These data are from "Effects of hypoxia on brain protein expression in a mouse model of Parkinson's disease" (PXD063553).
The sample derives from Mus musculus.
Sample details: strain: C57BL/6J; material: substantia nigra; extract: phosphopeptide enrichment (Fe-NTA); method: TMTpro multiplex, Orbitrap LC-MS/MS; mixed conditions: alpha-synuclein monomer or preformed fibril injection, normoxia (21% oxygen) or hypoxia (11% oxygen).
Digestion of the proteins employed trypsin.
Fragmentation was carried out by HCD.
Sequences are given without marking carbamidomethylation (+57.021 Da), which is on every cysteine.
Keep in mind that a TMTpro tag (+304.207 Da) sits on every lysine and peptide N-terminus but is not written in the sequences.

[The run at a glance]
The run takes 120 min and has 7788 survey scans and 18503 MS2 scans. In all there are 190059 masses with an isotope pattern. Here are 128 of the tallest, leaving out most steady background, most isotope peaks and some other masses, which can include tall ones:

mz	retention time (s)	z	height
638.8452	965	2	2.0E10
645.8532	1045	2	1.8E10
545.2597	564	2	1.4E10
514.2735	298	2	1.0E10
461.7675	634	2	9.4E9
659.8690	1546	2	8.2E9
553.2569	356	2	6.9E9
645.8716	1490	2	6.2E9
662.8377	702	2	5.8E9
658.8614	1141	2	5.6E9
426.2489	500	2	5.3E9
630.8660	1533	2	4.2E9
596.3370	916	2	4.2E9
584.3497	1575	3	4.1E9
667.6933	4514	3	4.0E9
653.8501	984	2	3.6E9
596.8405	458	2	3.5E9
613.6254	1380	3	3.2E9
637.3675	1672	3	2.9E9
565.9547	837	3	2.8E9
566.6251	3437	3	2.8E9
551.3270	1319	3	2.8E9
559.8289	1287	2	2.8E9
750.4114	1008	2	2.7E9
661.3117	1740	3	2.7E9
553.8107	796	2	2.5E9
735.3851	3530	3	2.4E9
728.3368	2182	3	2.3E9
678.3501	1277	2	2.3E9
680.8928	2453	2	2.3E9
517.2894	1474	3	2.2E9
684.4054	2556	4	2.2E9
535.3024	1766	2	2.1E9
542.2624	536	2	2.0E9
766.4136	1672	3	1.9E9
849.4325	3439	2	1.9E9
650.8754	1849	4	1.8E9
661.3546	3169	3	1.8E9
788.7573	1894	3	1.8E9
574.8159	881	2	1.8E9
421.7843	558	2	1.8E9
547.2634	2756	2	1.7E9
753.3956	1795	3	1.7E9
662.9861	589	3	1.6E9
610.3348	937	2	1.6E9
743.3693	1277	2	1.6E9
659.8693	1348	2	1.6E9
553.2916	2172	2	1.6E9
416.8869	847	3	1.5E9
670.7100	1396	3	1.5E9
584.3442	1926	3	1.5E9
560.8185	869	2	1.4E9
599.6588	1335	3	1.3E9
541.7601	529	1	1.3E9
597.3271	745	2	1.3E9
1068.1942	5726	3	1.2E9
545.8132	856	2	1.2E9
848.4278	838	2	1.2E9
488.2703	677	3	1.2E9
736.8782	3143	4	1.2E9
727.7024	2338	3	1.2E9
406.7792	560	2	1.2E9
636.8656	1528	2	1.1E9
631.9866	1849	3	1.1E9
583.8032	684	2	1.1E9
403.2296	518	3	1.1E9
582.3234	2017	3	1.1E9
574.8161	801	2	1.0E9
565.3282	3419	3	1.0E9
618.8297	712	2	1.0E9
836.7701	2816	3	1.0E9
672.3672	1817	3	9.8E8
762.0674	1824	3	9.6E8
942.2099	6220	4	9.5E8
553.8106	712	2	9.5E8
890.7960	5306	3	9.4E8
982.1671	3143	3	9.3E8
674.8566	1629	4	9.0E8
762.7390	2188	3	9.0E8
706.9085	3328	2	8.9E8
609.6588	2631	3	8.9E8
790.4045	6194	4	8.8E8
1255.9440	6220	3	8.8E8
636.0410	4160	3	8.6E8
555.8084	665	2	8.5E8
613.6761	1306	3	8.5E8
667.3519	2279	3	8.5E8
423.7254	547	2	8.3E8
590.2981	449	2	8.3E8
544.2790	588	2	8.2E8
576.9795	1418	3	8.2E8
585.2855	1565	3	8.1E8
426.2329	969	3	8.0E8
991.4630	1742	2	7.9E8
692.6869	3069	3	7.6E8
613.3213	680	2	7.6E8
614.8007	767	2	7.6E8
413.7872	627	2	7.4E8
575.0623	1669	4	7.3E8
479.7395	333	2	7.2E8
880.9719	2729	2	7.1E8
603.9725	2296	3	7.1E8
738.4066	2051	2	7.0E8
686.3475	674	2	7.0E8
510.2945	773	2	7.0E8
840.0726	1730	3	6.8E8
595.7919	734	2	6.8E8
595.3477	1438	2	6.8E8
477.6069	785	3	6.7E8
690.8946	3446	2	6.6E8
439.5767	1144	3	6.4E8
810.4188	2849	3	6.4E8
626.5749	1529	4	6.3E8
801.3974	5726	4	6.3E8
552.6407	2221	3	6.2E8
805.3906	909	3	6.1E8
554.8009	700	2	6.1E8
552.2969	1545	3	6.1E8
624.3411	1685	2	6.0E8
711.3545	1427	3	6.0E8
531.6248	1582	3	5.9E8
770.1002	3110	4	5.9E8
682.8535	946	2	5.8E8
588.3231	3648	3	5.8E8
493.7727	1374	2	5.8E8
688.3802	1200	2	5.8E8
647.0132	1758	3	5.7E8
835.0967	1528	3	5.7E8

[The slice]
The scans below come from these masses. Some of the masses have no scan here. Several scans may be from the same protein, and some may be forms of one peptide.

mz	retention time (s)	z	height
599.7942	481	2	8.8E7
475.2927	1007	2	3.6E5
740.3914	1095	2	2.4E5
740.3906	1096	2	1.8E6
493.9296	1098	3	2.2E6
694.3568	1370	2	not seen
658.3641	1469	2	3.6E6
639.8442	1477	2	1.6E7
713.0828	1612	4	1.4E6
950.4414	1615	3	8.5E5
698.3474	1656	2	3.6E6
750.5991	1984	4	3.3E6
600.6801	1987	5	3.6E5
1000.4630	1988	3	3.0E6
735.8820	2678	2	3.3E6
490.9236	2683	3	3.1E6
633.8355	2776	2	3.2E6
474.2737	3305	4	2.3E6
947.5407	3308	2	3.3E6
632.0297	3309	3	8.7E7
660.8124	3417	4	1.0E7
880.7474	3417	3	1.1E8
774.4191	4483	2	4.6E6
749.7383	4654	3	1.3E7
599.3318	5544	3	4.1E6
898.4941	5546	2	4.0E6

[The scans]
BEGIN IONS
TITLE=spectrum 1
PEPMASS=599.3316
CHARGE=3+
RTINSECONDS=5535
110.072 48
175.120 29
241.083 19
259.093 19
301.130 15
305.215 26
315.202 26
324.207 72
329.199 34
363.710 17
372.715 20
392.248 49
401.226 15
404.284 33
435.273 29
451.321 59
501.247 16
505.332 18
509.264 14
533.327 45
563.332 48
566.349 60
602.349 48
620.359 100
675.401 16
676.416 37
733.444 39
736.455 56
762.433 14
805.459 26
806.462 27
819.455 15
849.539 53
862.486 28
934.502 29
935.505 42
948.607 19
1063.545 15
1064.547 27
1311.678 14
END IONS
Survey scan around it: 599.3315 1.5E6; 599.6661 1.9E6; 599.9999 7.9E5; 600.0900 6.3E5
Sequence: VESLEEEIQFLR - secure, 99%
Peak identities: {"y1": 175.120, "tag ion": 305.215, "b1": 404.284, "y3": 435.273, "a2": 505.332, "b2": 533.327, "y4": 563.332, "b3-H2O": 602.349, "b3": 620.359, "y5": 676.416, "b4": 733.444, "y6": 805.459, "b5": 862.486, "y7": 934.502, "y8": 1063.545}

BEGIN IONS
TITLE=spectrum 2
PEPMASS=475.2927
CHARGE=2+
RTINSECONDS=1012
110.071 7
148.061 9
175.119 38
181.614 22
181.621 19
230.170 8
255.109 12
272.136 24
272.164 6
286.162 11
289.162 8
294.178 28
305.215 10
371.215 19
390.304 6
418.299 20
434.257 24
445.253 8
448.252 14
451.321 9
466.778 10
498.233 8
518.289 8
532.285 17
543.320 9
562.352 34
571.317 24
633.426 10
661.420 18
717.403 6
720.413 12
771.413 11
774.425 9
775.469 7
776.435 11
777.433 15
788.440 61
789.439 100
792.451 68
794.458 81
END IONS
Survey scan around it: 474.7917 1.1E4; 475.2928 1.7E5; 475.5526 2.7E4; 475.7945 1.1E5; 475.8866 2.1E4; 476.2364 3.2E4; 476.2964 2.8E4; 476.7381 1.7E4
Sequence: LSGAAAR - probable, 95%
Peak identities: {"y1": 175.119, "tag ion": 305.215, "a1": 390.304, "b1": 418.299, "y5": 445.253, "precursor-NH3^2": 466.778, "y6": 532.285, "b3": 562.352, "b6": 775.469}

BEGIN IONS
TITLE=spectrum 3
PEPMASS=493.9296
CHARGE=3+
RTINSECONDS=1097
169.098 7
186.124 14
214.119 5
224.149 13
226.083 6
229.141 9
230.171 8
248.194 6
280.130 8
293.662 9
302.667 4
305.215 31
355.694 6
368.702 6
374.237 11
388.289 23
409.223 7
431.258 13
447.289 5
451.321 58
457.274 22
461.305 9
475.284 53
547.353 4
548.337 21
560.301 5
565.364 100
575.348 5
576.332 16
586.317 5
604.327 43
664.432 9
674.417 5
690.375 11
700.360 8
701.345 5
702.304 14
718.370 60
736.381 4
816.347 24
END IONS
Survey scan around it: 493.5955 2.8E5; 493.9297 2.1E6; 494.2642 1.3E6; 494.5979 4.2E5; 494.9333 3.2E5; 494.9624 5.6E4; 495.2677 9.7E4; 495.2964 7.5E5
Sequence: S[Phospho]TENVNK - probable, 85%; ST[Phospho]ENVNK - outside chance, 10%
Peak identities for the first candidate: {"int NV-CO": 186.124, "int NV": 214.119, "tag ion": 305.215, "y1": 451.321, "b2-H3PO4": 475.284, "y2-H2O": 547.353, "y2-NH3": 548.337, "y2": 565.364, "b3-H3PO4": 604.327, "y3": 664.432, "b3": 702.304, "b4-H3PO4": 718.370, "b4": 816.347}

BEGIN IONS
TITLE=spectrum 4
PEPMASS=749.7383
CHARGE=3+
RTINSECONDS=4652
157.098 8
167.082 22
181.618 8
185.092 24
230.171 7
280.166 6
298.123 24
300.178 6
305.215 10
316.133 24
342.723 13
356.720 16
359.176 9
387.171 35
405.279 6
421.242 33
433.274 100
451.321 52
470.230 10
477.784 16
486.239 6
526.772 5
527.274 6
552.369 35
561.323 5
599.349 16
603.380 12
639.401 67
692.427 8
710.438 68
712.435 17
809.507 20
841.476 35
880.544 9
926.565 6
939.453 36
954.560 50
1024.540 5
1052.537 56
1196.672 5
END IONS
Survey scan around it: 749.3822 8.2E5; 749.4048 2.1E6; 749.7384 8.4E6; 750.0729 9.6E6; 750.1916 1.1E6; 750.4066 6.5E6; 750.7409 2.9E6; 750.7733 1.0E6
Sequence: QPS[Phospho]IELPSMAVASTK - secure, 99%
Peak identities: {"int PS-CO": 157.098, "int PS-H2O": 167.082, "int PS": 185.092, "int PSM-H2O": 298.123, "tag ion": 305.215, "int PSM": 316.133, "int PSMA": 387.171, "a1": 405.279, "b1": 433.274, "y1": 451.321, "int PSMAV": 486.239, "y2": 552.369, "b3-H3PO4": 599.349, "y3": 639.401, "y4-H2O": 692.427, "y4": 710.438, "b4-H3PO4": 712.435, "y5": 809.507, "b5-H3PO4": 841.476, "y6": 880.544, "b5": 939.453, "b6-H3PO4": 954.560, "a6": 1024.540, "b6": 1052.537}

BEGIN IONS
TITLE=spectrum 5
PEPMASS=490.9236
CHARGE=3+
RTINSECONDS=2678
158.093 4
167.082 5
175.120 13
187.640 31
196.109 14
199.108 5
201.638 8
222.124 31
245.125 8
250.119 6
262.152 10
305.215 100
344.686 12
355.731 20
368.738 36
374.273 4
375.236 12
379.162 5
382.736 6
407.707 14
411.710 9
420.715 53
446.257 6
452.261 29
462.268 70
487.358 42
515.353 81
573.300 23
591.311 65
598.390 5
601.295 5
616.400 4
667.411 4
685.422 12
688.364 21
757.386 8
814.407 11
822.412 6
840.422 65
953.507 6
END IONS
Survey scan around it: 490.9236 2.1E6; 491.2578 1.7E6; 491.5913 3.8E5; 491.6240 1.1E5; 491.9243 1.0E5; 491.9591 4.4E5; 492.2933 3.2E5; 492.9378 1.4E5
Sequence: PLTS[Phospho]PESLSR - secure, 98%
Peak identities: {"y1-NH3": 158.093, "y1": 175.120, "y2-NH3": 245.125, "y2": 262.152, "tag ion": 305.215, "y6^2": 344.686, "a1": 374.273, "y3": 375.236, "y4": 462.268, "a2": 487.358, "b2": 515.353, "y5-H2O": 573.300, "y5": 591.311, "b3-H2O": 598.390, "b3": 616.400, "b4-H3PO4": 685.422, "y6": 688.364, "y7-H3PO4": 757.386}

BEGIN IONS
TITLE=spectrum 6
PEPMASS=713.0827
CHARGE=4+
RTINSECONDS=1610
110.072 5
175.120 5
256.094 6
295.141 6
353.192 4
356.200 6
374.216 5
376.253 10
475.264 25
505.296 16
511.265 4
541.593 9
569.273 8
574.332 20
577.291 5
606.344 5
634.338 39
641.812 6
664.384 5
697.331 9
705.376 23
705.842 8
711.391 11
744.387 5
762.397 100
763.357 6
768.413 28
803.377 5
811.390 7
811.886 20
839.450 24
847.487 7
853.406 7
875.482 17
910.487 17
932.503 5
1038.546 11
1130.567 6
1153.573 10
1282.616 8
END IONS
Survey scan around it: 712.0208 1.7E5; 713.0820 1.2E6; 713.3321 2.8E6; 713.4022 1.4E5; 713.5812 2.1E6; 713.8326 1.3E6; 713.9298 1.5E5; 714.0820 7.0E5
Sequence: AEEAGIGDT[Phospho]PNQEDQAAGHVTQAR - secure, 99%
Peak identities: {"immonium H": 110.072, "y1": 175.120, "y6^2": 356.200, "y3": 374.216, "b1": 376.253, "y4": 475.264, "b2": 505.296, "y10-NH3^2": 511.265, "y5": 574.332, "y11^2": 577.291, "a3": 606.344, "b3": 634.338, "y12^2": 641.812, "y13-NH3^2": 697.331, "b4": 705.376, "y13^2": 705.842, "y6": 711.391, "b5-H2O": 744.387, "b5": 762.397, "y7": 768.413, "y15^2": 811.390, "y8": 839.450, "a6": 847.487, "b6": 875.482, "y9": 910.487, "b7": 932.503, "y10": 1038.546, "b9-H3PO4": 1130.567, "y11": 1153.573, "y12": 1282.616}

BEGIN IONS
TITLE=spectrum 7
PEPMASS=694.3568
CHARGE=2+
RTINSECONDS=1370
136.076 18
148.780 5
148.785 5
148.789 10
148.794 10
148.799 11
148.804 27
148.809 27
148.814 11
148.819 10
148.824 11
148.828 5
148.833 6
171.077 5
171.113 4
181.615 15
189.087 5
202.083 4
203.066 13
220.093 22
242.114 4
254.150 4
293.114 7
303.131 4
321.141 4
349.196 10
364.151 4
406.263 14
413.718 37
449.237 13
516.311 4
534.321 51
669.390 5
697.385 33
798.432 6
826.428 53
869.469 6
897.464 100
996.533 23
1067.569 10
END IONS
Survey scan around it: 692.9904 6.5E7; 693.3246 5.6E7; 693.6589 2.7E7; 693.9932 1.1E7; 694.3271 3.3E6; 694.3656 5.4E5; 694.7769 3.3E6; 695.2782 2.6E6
Sequence: TQYEAVATSN - secure, 99%
Peak identities: {"immonium Y": 136.076, "int TS-H2O": 171.077, "int AV": 171.113, "int TS": 189.087, "y2-H2O": 202.083, "y2-NH3": 203.066, "y2": 220.093, "int YE": 293.114, "y3-H2O": 303.131, "y3": 321.141, "int YEA": 364.151, "b1": 406.263, "b2-H2O": 516.311, "b2": 534.321, "a3": 669.390, "b3": 697.385, "a4": 798.432, "b4": 826.428, "a5": 869.469, "b5": 897.464, "b6": 996.533, "b7": 1067.569}

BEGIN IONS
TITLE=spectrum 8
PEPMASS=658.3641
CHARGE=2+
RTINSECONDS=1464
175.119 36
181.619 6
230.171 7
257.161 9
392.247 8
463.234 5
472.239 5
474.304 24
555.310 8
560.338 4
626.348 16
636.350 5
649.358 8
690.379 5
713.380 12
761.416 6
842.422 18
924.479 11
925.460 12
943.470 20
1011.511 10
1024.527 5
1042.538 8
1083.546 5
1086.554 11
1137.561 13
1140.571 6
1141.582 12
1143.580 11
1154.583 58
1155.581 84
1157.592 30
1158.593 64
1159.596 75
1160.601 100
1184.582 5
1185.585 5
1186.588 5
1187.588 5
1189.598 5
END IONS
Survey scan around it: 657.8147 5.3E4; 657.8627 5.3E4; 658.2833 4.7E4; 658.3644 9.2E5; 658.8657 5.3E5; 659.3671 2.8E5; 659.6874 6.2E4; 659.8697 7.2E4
Sequence: SYASETVVR - secure, 99%
Peak identities: {"y1": 175.119, "y2-NH3": 257.161, "b1": 392.247, "y4": 474.304, "b2": 555.310, "b3": 626.348, "precursor-H2O^2": 649.358, "y6": 690.379, "b4": 713.380, "y7": 761.416, "b5": 842.422, "y8": 924.479, "b6-H2O": 925.460, "b6": 943.470, "b7-H2O": 1024.527, "b7": 1042.538}

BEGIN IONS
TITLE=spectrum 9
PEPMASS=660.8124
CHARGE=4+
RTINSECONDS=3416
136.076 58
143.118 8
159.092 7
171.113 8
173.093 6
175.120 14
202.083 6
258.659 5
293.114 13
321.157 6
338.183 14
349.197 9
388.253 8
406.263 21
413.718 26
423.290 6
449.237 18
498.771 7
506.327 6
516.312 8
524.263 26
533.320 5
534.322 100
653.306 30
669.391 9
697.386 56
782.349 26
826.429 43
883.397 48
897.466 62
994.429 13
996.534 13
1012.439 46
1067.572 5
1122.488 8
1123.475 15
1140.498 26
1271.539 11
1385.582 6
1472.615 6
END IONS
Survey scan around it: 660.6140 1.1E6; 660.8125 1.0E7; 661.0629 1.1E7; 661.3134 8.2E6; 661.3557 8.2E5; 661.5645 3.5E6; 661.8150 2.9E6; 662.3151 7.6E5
Relative to scan 7, this peptide measures about 1252.52 Da heavier. Recurring here: scan 7's b1, b2, b3, b4, b5, b6 and b7. Moved by the same mass: scan 7's y2 to 1472.615 (y11 here).
Sequence: TQYEAVATSNMQETEEWYR - secure, 99%
Peak identities: {"immonium Y": 136.076, "int AV-CO": 143.118, "immonium W": 159.092, "int AV": 171.113, "int AT": 173.093, "y1": 175.120, "int SN": 202.083, "int YE": 293.114, "y2-NH3": 321.157, "y2": 338.183, "b1": 406.263, "a2": 506.327, "b2-H2O": 516.312, "y3": 524.263, "b2": 534.322, "y4": 653.306, "a3": 669.391, "b3": 697.386, "y5": 782.349, "b4": 826.429, "y6": 883.397, "b5": 897.466, "y7-H2O": 994.429, "b6": 996.534, "y7": 1012.439, "b7": 1067.572, "y8-H2O": 1122.488, "y8-NH3": 1123.475, "y8": 1140.498, "y9": 1271.539, "y10": 1385.582, "y11": 1472.615}

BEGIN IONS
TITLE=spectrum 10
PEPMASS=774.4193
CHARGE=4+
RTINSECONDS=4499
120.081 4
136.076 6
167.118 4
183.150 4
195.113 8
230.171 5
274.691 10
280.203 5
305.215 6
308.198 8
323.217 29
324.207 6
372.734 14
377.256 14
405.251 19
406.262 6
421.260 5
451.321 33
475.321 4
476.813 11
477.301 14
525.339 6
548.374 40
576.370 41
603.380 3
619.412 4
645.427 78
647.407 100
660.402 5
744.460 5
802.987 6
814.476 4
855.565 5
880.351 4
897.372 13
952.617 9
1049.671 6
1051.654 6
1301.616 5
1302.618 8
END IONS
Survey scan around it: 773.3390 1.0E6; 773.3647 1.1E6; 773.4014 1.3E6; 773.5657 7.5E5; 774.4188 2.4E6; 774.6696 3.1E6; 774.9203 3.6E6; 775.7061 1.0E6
Sequence: TAVAPPPLPGANNSGSET[Phospho]PPPLPPK - uncertain, 45%; TAVAPPPLPGANNS[Phospho]GSETPPPLPPK - outside chance, 25%; TAVAPPPLPGANNSGS[Phospho]ETPPPLPPK - outside chance, 25%
Peak identities for the first candidate: {"int PP-CO": 167.118, "int PP": 195.113, "y2^2": 274.691, "tag ion": 305.215, "int PPL": 308.198, "y3^2": 323.217, "int PPPL": 405.251, "b1": 406.262, "y1": 451.321, "y6^2": 476.813, "b2": 477.301, "y7^2": 525.339, "y2": 548.374, "b3": 576.370, "a4": 619.412, "y3": 645.427, "b4": 647.407, "b5": 744.460, "y5": 855.565, "y6": 952.617, "y7": 1049.671, "b8": 1051.654}

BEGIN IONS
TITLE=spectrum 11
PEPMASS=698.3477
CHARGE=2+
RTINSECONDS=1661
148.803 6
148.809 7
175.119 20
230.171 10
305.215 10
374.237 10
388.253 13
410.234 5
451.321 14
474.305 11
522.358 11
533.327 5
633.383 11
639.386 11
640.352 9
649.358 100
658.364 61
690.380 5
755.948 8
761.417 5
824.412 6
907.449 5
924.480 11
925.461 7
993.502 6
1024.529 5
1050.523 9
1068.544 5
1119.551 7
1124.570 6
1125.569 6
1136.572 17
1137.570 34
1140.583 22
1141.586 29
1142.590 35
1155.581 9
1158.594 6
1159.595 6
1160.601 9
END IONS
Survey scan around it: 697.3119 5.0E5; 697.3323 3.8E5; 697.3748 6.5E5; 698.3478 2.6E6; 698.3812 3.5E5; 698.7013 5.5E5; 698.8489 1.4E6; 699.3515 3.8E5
Compared with scan 8, this peptide measures about 79.97 Da heavier. Shared peaks include that scan's y1, y4, y6, y7 and y8.
Sequence: S[Phospho]YASETVVR - secure, 99%
Peak identities: {"y1": 175.119, "tag ion": 305.215, "y4": 474.305, "precursor-H3PO4^2": 649.358, "y6": 690.380, "y7": 761.417, "b5-H3PO4": 824.412, "y8-NH3": 907.449, "y8": 924.480, "b6-H3PO4": 925.461, "b7-H3PO4": 1024.529}

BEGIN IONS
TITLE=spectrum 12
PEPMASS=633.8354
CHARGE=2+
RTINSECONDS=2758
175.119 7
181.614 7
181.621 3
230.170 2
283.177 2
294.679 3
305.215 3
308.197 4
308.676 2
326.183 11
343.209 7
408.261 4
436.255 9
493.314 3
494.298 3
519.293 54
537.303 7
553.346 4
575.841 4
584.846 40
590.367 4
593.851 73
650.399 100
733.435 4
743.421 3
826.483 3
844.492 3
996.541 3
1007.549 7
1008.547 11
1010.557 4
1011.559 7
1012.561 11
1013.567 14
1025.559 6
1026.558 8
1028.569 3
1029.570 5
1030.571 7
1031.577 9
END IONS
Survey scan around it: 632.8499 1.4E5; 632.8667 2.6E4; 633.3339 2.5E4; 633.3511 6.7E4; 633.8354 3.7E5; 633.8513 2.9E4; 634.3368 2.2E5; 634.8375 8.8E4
Sequence: MT[Phospho]PPLPAR - secure, 99%
Peak identities: {"y1": 175.119, "tag ion": 305.215, "int PPL": 308.197, "y3-NH3": 326.183, "y3": 343.209, "a1": 408.261, "b1": 436.255, "b2-H3PO4": 519.293, "y5": 553.346, "precursor-H3PO4^2": 584.846, "y6": 650.399, "y7-H3PO4": 733.435, "b5-H3PO4": 826.483}

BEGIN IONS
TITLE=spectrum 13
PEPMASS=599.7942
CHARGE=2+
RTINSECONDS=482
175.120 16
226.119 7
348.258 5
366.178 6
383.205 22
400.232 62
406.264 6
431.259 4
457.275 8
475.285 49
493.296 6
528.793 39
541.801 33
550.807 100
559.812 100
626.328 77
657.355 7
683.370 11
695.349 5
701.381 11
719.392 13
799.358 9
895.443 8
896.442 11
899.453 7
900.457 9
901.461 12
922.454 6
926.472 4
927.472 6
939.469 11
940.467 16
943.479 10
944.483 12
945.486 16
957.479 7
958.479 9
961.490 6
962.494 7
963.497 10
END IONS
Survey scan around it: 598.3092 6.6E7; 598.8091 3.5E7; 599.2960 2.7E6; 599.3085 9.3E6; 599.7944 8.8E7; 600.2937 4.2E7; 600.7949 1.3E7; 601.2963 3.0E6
Sequence: TS[Phospho]PEPQR - secure, 98%
Peak identities: {"y1": 175.120, "int PQ": 226.119, "y3-NH3": 383.205, "y3": 400.232, "b1": 406.264, "b2-H3PO4": 475.285, "precursor-H3PO4^2": 550.807, "y5": 626.328, "y6-H3PO4": 695.349, "b4-H3PO4": 701.381, "b4": 799.358}

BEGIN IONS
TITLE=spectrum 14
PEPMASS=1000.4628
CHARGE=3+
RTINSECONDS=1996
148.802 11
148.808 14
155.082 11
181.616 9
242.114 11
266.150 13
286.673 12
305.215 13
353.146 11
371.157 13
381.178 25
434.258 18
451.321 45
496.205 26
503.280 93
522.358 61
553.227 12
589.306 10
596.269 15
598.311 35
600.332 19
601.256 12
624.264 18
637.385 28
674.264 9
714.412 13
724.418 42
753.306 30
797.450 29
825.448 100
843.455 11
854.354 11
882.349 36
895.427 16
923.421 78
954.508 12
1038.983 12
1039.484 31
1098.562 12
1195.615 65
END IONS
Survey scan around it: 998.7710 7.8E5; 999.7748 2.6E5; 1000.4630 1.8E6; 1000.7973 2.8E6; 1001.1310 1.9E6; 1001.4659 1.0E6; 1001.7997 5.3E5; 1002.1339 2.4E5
Sequence: ES[Phospho]PPQPPADDGAEEPGSETSDAK - secure, 99%
Peak identities: {"int PG": 155.082, "int PGS": 242.114, "int PPA": 266.150, "tag ion": 305.215, "int EPGS": 371.157, "int PPAD": 381.178, "b1": 434.258, "y1": 451.321, "int PPADD": 496.205, "b2-H3PO4": 503.280, "y2": 522.358, "int PPADDG": 553.227, "y9-H2O^2": 589.306, "y9^2": 598.311, "b3-H3PO4": 600.332, "b2": 601.256, "y3": 637.385, "y4": 724.418, "a5": 895.427, "b5": 923.421, "y6": 954.508, "y18^2": 1038.983, "y8": 1098.562, "y9": 1195.615}

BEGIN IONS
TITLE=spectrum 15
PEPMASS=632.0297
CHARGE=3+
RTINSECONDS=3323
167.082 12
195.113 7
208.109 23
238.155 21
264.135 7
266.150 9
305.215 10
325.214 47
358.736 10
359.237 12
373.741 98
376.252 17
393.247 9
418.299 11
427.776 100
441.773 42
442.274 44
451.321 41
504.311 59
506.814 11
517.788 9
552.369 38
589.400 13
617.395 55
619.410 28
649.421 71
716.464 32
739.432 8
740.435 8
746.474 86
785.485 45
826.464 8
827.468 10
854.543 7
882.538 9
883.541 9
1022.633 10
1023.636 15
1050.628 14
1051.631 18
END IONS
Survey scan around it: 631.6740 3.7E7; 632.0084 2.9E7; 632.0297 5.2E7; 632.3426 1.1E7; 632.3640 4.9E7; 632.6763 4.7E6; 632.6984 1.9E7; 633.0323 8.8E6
Sequence: AQLVS[Phospho]PPAPPTK - secure, 99%
Peak identities: {"int PP": 195.113, "int PPA": 266.150, "tag ion": 305.215, "y3^2": 325.214, "y4^2": 373.741, "b1": 376.252, "y1": 451.321, "b2": 504.311, "y2": 552.369, "a3": 589.400, "b3": 617.395, "y3": 649.421, "b4": 716.464, "y4": 746.474, "b5-H3PO4": 785.485, "b6-H3PO4": 882.538, "b6-H3PO4+i": 883.541, "b8-H3PO4": 1050.628}

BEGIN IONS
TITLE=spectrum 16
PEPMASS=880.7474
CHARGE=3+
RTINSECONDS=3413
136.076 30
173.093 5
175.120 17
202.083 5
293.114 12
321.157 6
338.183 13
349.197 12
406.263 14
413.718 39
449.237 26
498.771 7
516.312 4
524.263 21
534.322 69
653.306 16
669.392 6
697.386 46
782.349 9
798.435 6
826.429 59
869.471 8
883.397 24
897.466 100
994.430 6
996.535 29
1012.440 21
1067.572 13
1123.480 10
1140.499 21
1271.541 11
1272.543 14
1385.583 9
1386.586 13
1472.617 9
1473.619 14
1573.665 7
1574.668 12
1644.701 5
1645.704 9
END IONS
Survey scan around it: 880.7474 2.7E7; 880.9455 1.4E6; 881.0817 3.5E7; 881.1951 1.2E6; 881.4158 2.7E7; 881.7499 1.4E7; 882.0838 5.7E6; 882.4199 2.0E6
The same neutral mass as scan 9, at another charge and at about the same time. The peaks in common include that scan's y4, y5, y6, y7, y8, y9, y10 and y11.
Sequence: TQYEAVATSNMQETEEWYR - secure, 99%
Peak identities: {"immonium Y": 136.076, "int AT": 173.093, "y1": 175.120, "int SN": 202.083, "int YE": 293.114, "y2-NH3": 321.157, "y2": 338.183, "b1": 406.263, "b2-H2O": 516.312, "y3": 524.263, "b2": 534.322, "y4": 653.306, "a3": 669.392, "b3": 697.386, "y5": 782.349, "a4": 798.435, "b4": 826.429, "a5": 869.471, "y6": 883.397, "b5": 897.466, "y7-H2O": 994.430, "b6": 996.535, "y7": 1012.440, "b7": 1067.572, "y8-NH3": 1123.480, "y8": 1140.499, "y9": 1271.541, "y9+i": 1272.543, "y10": 1385.583, "y10+i": 1386.586, "y11": 1472.617, "y11+i": 1473.619, "y12": 1573.665, "y12+i": 1574.668, "y13": 1644.701}

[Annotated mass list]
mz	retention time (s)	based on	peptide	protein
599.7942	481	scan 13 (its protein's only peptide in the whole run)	TS[Phospho]PEPQR	Bag6 (rests on one peptide)
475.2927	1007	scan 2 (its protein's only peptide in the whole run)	LSGAAAR	Cdkn2d (rests on one peptide)
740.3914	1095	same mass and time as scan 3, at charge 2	S[Phospho]TENVNK (site uncertain)	Arhgap12
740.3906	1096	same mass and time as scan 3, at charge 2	S[Phospho]TENVNK (site uncertain)	Arhgap12
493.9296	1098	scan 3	S[Phospho]TENVNK (site uncertain)	Arhgap12
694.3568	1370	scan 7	TQYEAVATSN	Gfap
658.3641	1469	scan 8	SYASETVVR	Gfap
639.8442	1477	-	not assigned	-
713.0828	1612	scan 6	AEEAGIGDT[Phospho]PNQEDQAAGHVTQAR	a variant or close relative of Mapt
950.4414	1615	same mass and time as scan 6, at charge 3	AEEAGIGDT[Phospho]PNQEDQAAGHVTQAR	a variant or close relative of Mapt
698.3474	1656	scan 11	S[Phospho]YASETVVR	Gfap
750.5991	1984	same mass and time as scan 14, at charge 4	ES[Phospho]PPQPPADDGAEEPGSETSDAK	Mapt
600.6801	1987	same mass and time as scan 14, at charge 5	ES[Phospho]PPQPPADDGAEEPGSETSDAK	Mapt
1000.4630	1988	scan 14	ES[Phospho]PPQPPADDGAEEPGSETSDAK	Mapt
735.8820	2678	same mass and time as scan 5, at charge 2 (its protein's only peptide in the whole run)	PLTS[Phospho]PESLSR	Bag6 (rests on one peptide)
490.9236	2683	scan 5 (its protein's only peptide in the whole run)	PLTS[Phospho]PESLSR	Bag6 (rests on one peptide)
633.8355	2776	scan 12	MT[Phospho]PPLPAR	Gfap
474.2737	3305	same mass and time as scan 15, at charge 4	AQLVS[Phospho]PPAPPTK	Wipf3
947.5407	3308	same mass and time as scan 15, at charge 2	AQLVS[Phospho]PPAPPTK	Wipf3
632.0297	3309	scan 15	AQLVS[Phospho]PPAPPTK	Wipf3
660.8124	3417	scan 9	TQYEAVATSNMQETEEWYR	Gfap
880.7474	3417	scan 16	TQYEAVATSNMQETEEWYR	Gfap
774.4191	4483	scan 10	TAVAPPPLPGANNSGSET[Phospho]PPPLPPK (site uncertain)	Wipf3
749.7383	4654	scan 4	QPS[Phospho]IELPSMAVASTK	Lsp1
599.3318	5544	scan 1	VESLEEEIQFLR	Gfap
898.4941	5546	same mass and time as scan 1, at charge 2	VESLEEEIQFLR	Gfap

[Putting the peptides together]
- Scans 1, 7, 8, 9, 11, 12 and 16: 5 peptides of Glial fibrillary acidic protein (Gfap, P03995). These scans cover residues 12-20, 39-46, 187-198 and 237-255 of its 430 residues.
- Scans 5 and 13: 2 peptides of Large proline-rich protein BAG6 (Bag6, Q9Z1R2). These scans cover residues 985-991 and 1100-1109 of its 1154 residues.
- Scans 6 and 14: 2 peptides of Microtubule-associated protein tau (Mapt, P10637) or of its close relatives.
- Scans 10 and 15: 2 peptides of WAS/WASL-interacting protein family member 3 (Wipf3, P0C7L0). These scans cover residues 207-218 and 321-345 of its 485 residues.